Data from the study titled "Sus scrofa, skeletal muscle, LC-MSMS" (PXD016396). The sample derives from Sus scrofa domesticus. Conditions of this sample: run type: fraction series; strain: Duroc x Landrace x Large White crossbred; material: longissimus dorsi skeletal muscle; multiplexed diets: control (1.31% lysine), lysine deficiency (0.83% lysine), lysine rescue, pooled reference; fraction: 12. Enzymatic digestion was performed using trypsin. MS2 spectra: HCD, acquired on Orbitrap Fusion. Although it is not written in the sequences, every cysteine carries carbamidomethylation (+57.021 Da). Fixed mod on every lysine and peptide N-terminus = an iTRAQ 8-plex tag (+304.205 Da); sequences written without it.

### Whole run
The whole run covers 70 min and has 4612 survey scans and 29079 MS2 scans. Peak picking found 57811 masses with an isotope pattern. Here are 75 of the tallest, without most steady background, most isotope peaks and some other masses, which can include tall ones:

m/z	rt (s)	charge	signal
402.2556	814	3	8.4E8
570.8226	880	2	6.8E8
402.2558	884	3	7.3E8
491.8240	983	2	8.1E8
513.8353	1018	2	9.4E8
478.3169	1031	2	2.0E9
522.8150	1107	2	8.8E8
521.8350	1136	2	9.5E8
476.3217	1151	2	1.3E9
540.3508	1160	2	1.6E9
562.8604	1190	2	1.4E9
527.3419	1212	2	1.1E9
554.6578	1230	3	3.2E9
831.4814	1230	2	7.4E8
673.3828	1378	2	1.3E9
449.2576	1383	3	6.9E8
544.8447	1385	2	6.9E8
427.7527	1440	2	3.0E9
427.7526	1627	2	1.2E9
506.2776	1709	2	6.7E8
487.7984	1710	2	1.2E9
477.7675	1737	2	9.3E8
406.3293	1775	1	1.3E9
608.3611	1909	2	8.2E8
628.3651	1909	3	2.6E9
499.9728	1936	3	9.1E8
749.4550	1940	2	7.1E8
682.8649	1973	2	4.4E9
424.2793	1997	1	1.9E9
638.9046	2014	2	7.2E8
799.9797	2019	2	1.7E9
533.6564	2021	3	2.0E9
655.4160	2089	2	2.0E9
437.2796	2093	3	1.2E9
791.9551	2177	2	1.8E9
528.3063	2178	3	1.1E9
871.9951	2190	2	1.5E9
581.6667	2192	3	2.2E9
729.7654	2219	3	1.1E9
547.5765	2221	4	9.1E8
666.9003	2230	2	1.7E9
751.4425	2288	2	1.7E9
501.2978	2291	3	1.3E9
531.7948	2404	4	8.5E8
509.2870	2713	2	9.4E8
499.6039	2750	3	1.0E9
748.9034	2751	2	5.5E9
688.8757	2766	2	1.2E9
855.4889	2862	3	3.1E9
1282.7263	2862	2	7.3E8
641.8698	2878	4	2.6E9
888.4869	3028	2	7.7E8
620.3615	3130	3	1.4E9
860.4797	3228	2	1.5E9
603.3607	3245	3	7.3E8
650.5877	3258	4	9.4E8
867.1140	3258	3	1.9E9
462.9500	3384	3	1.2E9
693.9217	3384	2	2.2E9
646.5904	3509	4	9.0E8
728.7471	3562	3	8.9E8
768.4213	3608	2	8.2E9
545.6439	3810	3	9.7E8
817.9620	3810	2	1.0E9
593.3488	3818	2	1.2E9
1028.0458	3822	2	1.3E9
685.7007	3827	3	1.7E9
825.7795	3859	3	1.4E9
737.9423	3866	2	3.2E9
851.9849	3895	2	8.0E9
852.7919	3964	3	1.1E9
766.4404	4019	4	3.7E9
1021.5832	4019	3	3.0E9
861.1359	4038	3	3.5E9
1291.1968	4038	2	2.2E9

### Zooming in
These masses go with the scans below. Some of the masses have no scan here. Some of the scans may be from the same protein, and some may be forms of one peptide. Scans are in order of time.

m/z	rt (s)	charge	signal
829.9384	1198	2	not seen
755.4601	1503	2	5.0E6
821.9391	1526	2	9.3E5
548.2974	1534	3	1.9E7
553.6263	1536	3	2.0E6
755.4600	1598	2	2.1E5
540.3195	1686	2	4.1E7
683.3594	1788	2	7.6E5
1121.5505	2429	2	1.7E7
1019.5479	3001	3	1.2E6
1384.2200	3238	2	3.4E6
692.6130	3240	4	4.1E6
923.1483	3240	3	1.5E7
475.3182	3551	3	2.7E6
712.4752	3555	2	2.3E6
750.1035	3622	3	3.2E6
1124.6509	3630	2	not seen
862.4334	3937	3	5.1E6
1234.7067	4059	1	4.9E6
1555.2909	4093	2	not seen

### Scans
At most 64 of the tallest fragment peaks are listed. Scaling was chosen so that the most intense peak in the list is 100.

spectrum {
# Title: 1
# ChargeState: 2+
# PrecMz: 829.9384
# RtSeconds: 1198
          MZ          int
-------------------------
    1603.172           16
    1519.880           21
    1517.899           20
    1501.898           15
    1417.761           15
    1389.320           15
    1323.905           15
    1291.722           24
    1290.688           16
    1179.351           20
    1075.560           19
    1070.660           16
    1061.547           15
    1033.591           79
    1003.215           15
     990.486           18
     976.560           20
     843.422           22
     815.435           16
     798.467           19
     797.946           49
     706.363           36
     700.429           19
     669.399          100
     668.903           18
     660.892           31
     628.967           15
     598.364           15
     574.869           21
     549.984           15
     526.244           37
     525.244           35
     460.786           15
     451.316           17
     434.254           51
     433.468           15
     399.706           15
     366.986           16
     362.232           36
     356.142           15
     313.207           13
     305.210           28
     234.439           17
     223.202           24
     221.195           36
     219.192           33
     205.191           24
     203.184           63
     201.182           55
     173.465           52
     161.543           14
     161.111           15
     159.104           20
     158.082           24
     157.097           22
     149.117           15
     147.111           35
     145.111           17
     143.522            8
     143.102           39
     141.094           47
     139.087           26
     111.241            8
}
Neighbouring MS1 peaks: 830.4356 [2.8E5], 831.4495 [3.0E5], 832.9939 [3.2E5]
Peak identities: 451.32 [y1] | 598.36 [y2] | 669.40 [y3] | 434.25 [b1] | 706.36 [b4] | 843.42 [b5] | 990.49 [b6] | 1061.55 [b7] | 797.95 [prec-CH4SO++] | 305.21 [cleaved tag]
Proposed sequence: ETGNHFAM[Oxidation]K (high)
Protein: cAMP-dependent protein kinase catalytic subunit alpha (PRKACA, P36887)

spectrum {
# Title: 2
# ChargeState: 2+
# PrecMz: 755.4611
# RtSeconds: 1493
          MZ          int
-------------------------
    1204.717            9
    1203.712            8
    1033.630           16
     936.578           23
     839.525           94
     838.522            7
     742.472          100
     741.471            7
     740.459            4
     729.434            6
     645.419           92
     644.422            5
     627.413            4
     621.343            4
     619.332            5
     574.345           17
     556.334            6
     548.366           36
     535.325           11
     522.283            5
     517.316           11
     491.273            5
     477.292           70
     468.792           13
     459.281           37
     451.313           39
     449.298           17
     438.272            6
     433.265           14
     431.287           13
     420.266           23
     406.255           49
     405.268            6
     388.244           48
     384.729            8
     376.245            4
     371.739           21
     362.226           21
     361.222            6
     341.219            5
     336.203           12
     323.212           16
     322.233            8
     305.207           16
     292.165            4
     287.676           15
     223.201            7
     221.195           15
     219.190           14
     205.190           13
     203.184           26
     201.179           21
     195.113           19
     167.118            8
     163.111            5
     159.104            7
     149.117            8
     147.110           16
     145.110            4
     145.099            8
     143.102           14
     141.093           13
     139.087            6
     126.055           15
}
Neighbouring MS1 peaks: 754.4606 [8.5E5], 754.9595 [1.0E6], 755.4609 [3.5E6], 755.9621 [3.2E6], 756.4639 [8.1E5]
Peak identities: 451.31 [y1] | 548.37 [y2] | 645.42 [y3] | 742.47 [y4] | 371.74 [y4++] | 839.53 [y5] | 420.27 [y5++] | 936.58 [y6] | 468.79 [y6++] | 1033.63 [y7] | 517.32 [y7++] | 406.26 [b1] | 477.29 [b2] | 574.35 [b3] | 627.41 [y3-H2O] | 459.28 [b2-H2O] | 556.33 [b3-H2O] | 449.30 [a2] | 167.12 [internal PP-CO] | 195.11 [internal PP] | 292.17 [internal PPP]
Proposed sequence: TAPPPPPPK (high)
Protein: Ryanodine receptor 1 (RYR1, P16960)

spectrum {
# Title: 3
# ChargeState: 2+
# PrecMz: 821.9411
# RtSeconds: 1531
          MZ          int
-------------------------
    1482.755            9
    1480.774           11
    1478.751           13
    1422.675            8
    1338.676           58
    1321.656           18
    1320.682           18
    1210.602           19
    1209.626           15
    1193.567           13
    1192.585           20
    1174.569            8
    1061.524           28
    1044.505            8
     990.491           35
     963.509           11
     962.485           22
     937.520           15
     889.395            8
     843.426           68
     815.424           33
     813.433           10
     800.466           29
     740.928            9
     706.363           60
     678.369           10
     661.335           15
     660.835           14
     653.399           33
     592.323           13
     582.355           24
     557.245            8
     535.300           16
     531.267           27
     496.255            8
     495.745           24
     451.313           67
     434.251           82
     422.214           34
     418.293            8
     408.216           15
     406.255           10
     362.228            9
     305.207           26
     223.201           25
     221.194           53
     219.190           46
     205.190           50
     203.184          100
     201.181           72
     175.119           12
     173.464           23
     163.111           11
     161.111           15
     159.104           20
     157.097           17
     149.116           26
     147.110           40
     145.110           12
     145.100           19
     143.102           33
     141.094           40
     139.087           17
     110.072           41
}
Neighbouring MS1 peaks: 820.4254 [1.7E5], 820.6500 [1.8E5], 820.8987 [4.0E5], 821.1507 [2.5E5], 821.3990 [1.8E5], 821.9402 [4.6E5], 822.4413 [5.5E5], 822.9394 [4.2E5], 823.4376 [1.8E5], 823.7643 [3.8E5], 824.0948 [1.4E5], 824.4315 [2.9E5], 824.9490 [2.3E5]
Compared with scan 1, this peptide measures about 15.99 Da lighter. The peaks in common include scan 1's b1, b4, b5, b6, b7 and y1. Moved by the same mass: scan 1's y3 to 653.40.
Peak identities: 451.31 [y1] | 582.36 [y2] | 653.40 [y3] | 800.47 [y4] | 937.52 [y5] | 1209.63 [y8] | 434.25 [b1] | 535.30 [b2] | 592.32 [b3] | 706.36 [b4] | 843.43 [b5] | 422.21 [b5++] | 990.49 [b6] | 495.75 [b6++] | 1061.52 [b7] | 531.27 [b7++] | 1192.59 [b8] | 1044.51 [b7-NH3] | 1174.57 [b8-H2O] | 406.26 [a1] | 678.37 [a4] | 815.42 [a5] | 813.43 [prec-NH3++] | 110.07 [immonium H]
Proposed sequence: ETGNHFAMK (high)
Protein: cAMP-dependent protein kinase catalytic subunit alpha (PRKACA, P36887)

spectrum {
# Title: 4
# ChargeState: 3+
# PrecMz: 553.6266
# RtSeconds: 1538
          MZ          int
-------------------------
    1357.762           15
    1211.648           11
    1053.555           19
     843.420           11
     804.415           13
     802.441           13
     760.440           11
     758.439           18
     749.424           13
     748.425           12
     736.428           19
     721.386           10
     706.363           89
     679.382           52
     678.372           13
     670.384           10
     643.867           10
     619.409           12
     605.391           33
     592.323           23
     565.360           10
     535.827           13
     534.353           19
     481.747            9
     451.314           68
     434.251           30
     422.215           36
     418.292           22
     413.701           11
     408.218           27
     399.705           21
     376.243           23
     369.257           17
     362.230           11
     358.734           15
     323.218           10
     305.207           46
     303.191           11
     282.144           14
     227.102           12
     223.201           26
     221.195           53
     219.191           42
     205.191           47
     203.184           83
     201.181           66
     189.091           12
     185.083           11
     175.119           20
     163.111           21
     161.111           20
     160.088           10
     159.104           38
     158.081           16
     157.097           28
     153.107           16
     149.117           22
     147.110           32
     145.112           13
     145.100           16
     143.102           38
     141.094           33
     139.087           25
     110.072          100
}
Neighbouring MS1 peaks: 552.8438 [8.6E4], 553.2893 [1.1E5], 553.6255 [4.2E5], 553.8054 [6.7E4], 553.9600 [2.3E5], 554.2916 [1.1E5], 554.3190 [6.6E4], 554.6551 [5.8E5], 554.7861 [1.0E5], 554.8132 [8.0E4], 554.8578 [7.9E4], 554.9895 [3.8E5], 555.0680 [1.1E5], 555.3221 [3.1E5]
Same neutral mass as scan 1, in a different charge state, but 6 min later. The peaks in common include that scan's b1, b4, b5 and y1.
Peak identities: 451.31 [y1] | 434.25 [b1] | 592.32 [b3] | 706.36 [b4] | 843.42 [b5] | 422.22 [b5++] | 534.35 [y2-CH4SO] | 605.39 [y3-CH4SO] | 413.70 [b5-NH3++] | 678.37 [a4] | 110.07 [immonium H]
Proposed sequence: ETGNHFAM[Oxidation]K (fairly high)
Protein: cAMP-dependent protein kinase catalytic subunit alpha (PRKACA, P36887)

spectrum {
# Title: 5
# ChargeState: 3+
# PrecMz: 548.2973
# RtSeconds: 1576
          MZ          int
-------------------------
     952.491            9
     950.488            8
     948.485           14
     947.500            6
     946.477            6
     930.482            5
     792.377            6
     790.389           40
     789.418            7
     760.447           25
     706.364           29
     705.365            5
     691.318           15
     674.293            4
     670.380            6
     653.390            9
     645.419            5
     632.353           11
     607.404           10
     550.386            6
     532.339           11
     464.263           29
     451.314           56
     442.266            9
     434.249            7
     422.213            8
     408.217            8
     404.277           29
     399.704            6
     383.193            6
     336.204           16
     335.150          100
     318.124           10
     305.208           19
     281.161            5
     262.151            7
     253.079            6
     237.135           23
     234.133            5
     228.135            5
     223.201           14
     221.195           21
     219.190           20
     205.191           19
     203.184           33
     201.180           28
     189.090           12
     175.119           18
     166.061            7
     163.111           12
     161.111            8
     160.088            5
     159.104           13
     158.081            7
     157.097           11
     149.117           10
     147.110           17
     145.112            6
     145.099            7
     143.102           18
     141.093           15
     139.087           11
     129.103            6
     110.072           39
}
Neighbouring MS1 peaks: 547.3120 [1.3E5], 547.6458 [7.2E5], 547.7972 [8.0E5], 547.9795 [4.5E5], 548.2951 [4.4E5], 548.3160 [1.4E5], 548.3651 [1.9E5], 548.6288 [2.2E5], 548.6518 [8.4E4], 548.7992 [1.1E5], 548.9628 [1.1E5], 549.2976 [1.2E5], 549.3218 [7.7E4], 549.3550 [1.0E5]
The same neutral mass as scan 3, in a different charge state. The peaks in common include that scan's b1, b4, b5++, y1 and y3.
Peak identities: 451.31 [y1] | 653.39 [y3] | 434.25 [b1] | 706.36 [b4] | 422.21 [b5++] | 110.07 [immonium H] | 305.21 [cleaved tag]
Proposed sequence: ETGNHFAMK (high)
Protein: cAMP-dependent protein kinase catalytic subunit alpha (PRKACA, P36887)

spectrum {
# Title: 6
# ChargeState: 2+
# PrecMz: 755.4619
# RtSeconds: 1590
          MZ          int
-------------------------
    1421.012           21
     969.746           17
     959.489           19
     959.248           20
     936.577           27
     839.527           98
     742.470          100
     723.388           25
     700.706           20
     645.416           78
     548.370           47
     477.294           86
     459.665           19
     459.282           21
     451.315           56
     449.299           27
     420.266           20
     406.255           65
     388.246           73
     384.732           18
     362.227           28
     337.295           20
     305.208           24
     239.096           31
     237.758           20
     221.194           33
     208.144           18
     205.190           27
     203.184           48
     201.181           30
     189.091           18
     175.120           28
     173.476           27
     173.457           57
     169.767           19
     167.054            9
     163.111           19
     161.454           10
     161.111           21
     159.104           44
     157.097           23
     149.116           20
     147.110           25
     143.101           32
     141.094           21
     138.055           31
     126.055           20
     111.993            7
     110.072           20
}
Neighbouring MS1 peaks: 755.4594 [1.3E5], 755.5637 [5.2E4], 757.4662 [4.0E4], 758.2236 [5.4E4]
The same precursor as scan 2, but 2 min later. Recurring here: scan 2's b2, y1, y2, y3, y4, y5, y5++ and y6.
Peak identities: 451.32 [y1] | 548.37 [y2] | 645.42 [y3] | 742.47 [y4] | 839.53 [y5] | 420.27 [y5++] | 936.58 [y6] | 406.26 [b1] | 477.29 [b2] | 459.28 [b2-H2O] | 449.30 [a2] | 305.21 [cleaved tag]
Proposed sequence: TAPPPPPPK (high)
Protein: Ryanodine receptor 1 (RYR1, P16960)

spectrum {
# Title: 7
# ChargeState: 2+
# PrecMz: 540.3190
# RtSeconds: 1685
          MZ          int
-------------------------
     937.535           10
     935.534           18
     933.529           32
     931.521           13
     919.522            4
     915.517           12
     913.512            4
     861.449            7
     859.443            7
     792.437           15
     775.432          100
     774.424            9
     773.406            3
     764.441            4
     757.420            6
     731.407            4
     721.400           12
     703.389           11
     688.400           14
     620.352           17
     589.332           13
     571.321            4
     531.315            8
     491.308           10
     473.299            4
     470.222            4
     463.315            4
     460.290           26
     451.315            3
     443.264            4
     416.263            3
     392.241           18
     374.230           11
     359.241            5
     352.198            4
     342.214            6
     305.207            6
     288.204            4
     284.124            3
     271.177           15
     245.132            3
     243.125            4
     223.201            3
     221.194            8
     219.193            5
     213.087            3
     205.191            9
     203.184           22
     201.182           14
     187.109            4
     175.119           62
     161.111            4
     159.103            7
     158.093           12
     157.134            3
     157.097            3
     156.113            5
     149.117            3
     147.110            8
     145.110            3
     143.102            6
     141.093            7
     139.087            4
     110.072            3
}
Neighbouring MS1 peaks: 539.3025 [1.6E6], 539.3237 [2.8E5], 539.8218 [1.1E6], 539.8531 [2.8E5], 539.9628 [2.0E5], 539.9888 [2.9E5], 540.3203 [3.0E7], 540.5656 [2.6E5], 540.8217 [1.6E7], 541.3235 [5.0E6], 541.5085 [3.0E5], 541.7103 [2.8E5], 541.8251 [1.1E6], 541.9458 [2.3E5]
Peak identities: 175.12 [y1] | 288.20 [y2] | 359.24 [y3] | 460.29 [y4] | 589.33 [y5] | 688.40 [y6] | 392.24 [b1] | 491.31 [b2] | 620.35 [b3] | 721.40 [b4] | 792.44 [b5] | 158.09 [y1-NH3] | 271.18 [y2-NH3] | 342.21 [y3-NH3] | 443.26 [y4-NH3] | 571.32 [y5-H2O] | 473.30 [b2-H2O] | 703.39 [b4-H2O] | 774.42 [b5-H2O] | 463.32 [a2] | 531.32 [prec-H2O++]
Proposed sequence: SVETALR (high)
Protein: F-actin-capping protein subunit alpha-2 (CAPZA2, Q29221)

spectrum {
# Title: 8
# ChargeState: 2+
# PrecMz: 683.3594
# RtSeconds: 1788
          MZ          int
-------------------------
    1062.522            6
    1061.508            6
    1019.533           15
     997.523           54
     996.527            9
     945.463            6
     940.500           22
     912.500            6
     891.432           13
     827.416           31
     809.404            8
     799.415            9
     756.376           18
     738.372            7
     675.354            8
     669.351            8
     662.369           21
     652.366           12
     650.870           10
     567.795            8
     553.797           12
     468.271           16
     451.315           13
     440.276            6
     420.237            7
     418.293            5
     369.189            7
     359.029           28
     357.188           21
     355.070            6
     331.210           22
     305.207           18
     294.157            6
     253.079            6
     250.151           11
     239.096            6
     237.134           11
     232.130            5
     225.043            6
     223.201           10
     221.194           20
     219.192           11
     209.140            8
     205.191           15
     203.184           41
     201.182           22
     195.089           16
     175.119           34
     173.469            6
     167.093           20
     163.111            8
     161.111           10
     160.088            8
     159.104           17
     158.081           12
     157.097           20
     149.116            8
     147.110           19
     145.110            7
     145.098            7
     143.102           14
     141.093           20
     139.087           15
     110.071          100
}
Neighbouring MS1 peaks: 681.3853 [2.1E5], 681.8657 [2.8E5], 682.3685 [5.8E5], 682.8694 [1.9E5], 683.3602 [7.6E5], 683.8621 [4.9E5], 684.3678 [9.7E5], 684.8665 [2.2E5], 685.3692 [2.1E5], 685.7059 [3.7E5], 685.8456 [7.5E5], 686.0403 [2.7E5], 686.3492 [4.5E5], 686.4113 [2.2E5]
Peak identities: 232.13 [y2] | 369.19 [y3] | 468.27 [b1] | 669.35 [b3] | 756.38 [b4] | 827.42 [b5] | 940.50 [b6] | 997.52 [b7] | 567.80 [b8++] | 738.37 [b4-H2O] | 809.40 [b5-H2O] | 440.28 [a1] | 912.50 [a6] | 294.16 [internal GHV] | 110.07 [immonium H]
Proposed sequence: YSNSALGHVN (high)
Protein: Reticulon (RTN4, A0A8D1UIZ3)

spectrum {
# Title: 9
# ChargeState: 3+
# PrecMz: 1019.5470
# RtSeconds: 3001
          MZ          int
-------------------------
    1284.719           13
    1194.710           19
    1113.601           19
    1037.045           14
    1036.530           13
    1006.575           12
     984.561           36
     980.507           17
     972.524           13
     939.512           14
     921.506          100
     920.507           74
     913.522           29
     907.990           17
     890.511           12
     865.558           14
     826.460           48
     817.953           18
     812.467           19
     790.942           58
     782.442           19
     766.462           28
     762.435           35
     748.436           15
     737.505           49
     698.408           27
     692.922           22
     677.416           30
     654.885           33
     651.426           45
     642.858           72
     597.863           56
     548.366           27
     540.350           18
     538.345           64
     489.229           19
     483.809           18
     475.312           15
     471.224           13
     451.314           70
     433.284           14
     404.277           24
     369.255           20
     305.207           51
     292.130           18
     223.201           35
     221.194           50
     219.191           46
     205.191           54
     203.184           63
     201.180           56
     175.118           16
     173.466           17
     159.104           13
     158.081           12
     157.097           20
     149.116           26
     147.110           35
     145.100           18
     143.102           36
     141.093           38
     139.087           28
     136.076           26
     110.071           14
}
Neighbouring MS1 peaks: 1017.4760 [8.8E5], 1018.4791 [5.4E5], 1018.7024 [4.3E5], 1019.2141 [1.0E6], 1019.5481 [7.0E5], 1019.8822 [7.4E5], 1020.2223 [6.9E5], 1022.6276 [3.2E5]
Peak identities: 451.31 [y1] | 538.35 [y2] | 651.43 [y3] | 766.46 [y4] | 913.52 [y5] | 984.56 [y6] | 1113.60 [y7] | 737.51 [b1] | 369.26 [b1++] | 865.56 [b2] | 433.28 [b2++] | 483.81 [b3++] | 540.35 [b4++] | 1194.71 [b5] | 597.86 [b5++] | 654.89 [b6++] | 698.41 [b7++] | 762.44 [b8++] | 790.94 [b9++] | 826.46 [b10++] | 907.99 [b11++] | 1036.53 [b13++] | 748.44 [y4-H2O] | 817.95 [b10-NH3++] | 136.08 [immonium Y] | 305.21 [cleaved tag]
Proposed sequence: KQTIDNSQGAYQEAFDISK at M+1 (medium) or KQTIDNSQGAYQ[Deamidated]EAFDISK (very low)
The extra dalton could be deamidation or an isotope peak.
Protein: a variant or close relative of Tyrosine 3-monooxygenase/tryptophan 5-monooxygenase activation protein, beta (YWHAB, A0A0B8RVD2)

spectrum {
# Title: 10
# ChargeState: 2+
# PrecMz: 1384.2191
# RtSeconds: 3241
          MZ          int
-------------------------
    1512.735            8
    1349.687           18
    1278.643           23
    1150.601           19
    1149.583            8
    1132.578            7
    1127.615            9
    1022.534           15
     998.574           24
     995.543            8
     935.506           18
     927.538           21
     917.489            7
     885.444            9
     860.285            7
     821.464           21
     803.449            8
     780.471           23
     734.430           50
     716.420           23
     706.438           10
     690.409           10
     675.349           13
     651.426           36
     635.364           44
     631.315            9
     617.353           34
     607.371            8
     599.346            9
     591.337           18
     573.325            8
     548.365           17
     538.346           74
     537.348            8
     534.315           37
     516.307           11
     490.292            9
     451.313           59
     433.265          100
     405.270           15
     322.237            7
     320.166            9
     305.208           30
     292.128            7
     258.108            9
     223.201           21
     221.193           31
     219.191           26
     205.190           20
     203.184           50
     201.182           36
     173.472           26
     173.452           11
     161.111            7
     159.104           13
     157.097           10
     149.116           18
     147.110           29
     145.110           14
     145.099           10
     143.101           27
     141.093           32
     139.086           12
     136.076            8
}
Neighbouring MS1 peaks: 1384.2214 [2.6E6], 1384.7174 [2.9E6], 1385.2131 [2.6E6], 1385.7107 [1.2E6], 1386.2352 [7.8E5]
Peak identities: 451.31 [y1] | 538.35 [y2] | 651.43 [y3] | 780.47 [y4] | 927.54 [y5] | 998.57 [y6] | 1127.62 [y7] | 433.27 [b1] | 534.32 [b2] | 635.36 [b3] | 734.43 [b4] | 821.46 [b5] | 935.51 [b6] | 1022.53 [b7] | 1150.60 [b8] | 1278.64 [b9] | 1349.69 [b10] | 1512.74 [b11] | 516.31 [b2-H2O] | 617.35 [b3-H2O] | 716.42 [b4-H2O] | 803.45 [b5-H2O] | 917.49 [b6-H2O] | 1132.58 [b8-H2O] | 405.27 [a1] | 607.37 [a3] | 706.44 [a4] | 258.11 [internal QE] | 292.13 [internal YQ] | 136.08 [immonium Y] | 305.21 [cleaved tag]
Proposed sequence: QTTVSNSQQAYQEAFEISK (high)
Protein: Tyrosine 3-monooxygenase/tryptophan 5-monooxygenase activation protein, beta (YWHAB, A0A0B8RVD2)

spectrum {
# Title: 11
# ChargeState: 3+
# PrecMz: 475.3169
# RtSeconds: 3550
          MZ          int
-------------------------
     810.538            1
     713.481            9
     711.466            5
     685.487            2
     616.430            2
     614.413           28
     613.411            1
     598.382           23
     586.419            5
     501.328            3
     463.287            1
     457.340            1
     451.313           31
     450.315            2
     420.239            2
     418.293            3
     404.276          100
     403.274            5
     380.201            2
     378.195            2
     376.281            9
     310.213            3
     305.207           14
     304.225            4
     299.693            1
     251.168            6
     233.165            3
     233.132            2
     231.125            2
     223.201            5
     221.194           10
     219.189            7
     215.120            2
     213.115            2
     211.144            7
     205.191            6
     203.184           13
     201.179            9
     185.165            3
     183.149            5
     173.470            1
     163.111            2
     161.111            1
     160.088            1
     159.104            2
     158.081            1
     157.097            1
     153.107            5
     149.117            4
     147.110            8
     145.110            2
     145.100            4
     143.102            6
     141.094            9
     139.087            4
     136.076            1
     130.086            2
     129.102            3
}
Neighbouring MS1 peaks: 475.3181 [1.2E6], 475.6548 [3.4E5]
Peak identities: 451.31 [y1] | 598.38 [y2] | 299.69 [y2++] | 711.47 [y3] | 810.54 [y4] | 404.28 [b1] | 501.33 [b2] | 614.41 [b3] | 713.48 [b4] | 376.28 [a1] | 586.42 [a3] | 685.49 [a4] | 183.15 [internal PL-CO] | 211.14 [internal PL] | 310.21 [internal PLV]
Proposed sequence: VPLVIFK (high)
Protein: Ryanodine receptor 1 (RYR1, P16960)

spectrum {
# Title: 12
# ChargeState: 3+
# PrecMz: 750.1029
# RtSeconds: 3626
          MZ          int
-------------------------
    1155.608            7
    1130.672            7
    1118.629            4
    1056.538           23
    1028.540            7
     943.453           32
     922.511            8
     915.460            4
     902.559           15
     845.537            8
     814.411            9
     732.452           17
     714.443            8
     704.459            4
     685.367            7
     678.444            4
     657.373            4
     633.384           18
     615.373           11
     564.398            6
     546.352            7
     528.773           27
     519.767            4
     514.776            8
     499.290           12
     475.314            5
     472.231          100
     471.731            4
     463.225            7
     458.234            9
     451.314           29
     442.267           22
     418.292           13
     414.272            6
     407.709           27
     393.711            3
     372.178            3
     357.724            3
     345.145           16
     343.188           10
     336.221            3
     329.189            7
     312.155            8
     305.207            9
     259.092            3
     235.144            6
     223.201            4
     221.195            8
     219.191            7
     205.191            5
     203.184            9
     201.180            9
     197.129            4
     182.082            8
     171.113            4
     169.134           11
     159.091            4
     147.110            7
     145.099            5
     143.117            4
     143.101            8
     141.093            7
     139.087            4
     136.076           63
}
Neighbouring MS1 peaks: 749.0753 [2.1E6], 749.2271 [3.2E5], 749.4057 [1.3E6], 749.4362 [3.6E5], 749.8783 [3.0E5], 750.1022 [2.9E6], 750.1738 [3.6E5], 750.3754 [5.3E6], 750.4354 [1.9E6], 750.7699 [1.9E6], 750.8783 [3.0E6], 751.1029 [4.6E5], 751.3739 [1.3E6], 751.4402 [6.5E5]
Peak identities: 451.31 [y1] | 564.40 [y2] | 678.44 [y3] | 922.51 [y5] | 1118.63 [y7] | 418.29 [b1] | 475.31 [b2] | 546.35 [b3] | 633.38 [b4] | 732.45 [b5] | 845.54 [b6] | 902.56 [b7] | 1130.67 [b9] | 615.37 [b4-H2O] | 714.44 [b5-H2O] | 704.46 [a5] | 312.16 [internal DPV]
Proposed sequence: LGASVIGIDPVDENIK (high)
Protein: Ubiquinone biosynthesis O-methyltransferase, mitochondrial (COQ3, A0A8D1H6H0)

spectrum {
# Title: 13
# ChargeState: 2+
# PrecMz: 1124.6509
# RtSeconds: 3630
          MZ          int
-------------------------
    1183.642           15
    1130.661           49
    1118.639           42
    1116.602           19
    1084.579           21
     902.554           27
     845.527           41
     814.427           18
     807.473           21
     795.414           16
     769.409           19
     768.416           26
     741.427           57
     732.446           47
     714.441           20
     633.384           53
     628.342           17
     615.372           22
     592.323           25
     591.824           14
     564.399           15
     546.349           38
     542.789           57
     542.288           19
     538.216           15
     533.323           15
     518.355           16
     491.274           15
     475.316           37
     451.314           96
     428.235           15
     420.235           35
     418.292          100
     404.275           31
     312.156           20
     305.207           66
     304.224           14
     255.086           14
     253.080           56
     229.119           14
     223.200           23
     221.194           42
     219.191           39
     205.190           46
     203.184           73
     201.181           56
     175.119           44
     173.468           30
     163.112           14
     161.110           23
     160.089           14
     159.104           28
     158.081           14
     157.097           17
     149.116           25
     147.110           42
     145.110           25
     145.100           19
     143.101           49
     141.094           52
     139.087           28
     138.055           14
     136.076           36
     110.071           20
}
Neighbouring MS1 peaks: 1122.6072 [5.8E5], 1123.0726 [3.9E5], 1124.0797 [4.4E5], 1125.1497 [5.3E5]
The same neutral mass as scan 12, at another charge and at about the same time. Recurring here: that scan's b4, b5, b6, b7, b9, y1, y2 and y7.
Peak identities: 451.31 [y1] | 564.40 [y2] | 807.47 [y4] | 1118.64 [y7] | 418.29 [b1] | 475.32 [b2] | 546.35 [b3] | 633.38 [b4] | 732.45 [b5] | 845.53 [b6] | 902.55 [b7] | 1130.66 [b9] | 615.37 [b4-H2O] | 714.44 [b5-H2O] | 518.36 [a3]
Proposed sequence: LGASVIGIDPVDENIK (high)
Protein: Ubiquinone biosynthesis O-methyltransferase, mitochondrial (COQ3, A0A8D1H6H0)

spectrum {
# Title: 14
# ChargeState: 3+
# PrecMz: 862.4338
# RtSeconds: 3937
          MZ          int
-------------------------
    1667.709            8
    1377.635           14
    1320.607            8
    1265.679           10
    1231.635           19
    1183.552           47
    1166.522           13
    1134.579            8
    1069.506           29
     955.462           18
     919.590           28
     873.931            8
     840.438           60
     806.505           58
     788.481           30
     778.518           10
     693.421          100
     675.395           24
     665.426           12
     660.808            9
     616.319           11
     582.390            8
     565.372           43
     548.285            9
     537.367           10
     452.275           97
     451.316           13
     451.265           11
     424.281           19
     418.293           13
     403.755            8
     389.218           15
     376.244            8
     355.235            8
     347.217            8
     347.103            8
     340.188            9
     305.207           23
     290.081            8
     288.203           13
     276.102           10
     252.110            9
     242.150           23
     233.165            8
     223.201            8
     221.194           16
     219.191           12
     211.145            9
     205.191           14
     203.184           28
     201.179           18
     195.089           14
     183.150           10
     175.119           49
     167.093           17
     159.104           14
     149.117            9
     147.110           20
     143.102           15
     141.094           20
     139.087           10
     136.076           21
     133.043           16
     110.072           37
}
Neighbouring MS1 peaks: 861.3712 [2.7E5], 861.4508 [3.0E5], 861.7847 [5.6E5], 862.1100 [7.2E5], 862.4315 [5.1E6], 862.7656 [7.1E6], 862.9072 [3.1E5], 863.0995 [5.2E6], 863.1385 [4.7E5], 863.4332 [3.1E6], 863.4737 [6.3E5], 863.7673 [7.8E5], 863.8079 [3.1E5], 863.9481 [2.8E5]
Peak identities: 175.12 [y1] | 288.20 [y2] | 451.27 [y3] | 840.44 [y6] | 955.46 [y7] | 1069.51 [y8] | 1183.55 [y9] | 1320.61 [y10] | 660.81 [y10++] | 1377.64 [y11] | 452.28 [b1] | 565.37 [b2] | 693.42 [b3] | 806.51 [b4] | 919.59 [b5] | 1265.68 [b8] | 548.29 [y4-NH3] | 1166.52 [y9-NH3] | 424.28 [a1] | 537.37 [a2] | 665.43 [a3] | 778.52 [a4] | 167.09 [internal GH-CO] | 195.09 [internal GH] | 242.15 [internal LQ] | 252.11 [internal HN] | 290.08 [internal CE] | 347.10 [internal CEG] | 355.24 [internal LQL] | 110.07 [immonium H] | 133.04 [immonium C(cam)] | 136.08 [immonium Y]
Proposed sequence: FLQLLCEGHNNDFQNYLR (high)
Protein: Ryanodine receptor 1 (RYR1, P16960)

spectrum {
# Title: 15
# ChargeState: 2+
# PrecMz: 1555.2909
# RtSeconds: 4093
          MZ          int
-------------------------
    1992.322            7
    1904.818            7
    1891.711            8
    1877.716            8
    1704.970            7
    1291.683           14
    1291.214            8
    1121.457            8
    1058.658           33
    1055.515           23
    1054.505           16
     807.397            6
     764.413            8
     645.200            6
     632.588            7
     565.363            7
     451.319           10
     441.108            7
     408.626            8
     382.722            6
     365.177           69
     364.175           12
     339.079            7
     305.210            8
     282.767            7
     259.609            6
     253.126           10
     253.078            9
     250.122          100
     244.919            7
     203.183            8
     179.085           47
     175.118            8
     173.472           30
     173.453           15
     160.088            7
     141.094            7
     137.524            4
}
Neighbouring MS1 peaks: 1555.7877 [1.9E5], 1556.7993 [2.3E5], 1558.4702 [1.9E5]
Peak identities: -
Proposed sequence: unknown

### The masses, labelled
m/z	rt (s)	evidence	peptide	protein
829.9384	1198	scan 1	ETGNHFAM[Oxidation]K	PRKACA
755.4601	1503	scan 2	TAPPPPPPK	RYR1
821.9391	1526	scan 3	ETGNHFAMK	PRKACA
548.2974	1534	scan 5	ETGNHFAMK	PRKACA
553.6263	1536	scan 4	ETGNHFAM[Oxidation]K	PRKACA
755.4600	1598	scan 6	TAPPPPPPK	RYR1
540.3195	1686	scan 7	SVETALR	CAPZA2
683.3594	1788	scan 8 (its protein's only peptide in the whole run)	YSNSALGHVN	RTN4 (rests on one peptide)
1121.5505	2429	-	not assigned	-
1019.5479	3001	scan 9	KQTIDNSQGAYQEAFDISK at M+1 (uncertain)	a variant or close relative of YWHAB
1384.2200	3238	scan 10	QTTVSNSQQAYQEAFEISK	YWHAB
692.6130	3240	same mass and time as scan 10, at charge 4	QTTVSNSQQAYQEAFEISK	YWHAB
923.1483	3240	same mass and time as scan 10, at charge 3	QTTVSNSQQAYQEAFEISK	YWHAB
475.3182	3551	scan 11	VPLVIFK	RYR1
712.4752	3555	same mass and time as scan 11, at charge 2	VPLVIFK	RYR1
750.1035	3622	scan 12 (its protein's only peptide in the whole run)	LGASVIGIDPVDENIK	COQ3 (rests on one peptide)
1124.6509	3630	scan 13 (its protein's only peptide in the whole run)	LGASVIGIDPVDENIK	COQ3 (rests on one peptide)
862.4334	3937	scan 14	FLQLLCEGHNNDFQNYLR	RYR1
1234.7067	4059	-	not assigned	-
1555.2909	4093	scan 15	not assigned	-

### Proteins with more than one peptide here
- Scans 2, 6, 11 and 14: 3 peptides of Ryanodine receptor 1 (RYR1, P16960). These scans cover residues 3882-3899, 4519-4527 and 4664-4670 of its 5035 residues.
- Scans 9 and 10: 2 peptides of Tyrosine 3-monooxygenase/tryptophan 5-monooxygenase activation protein, beta (YWHAB, A0A0B8RVD2) or of its close relatives.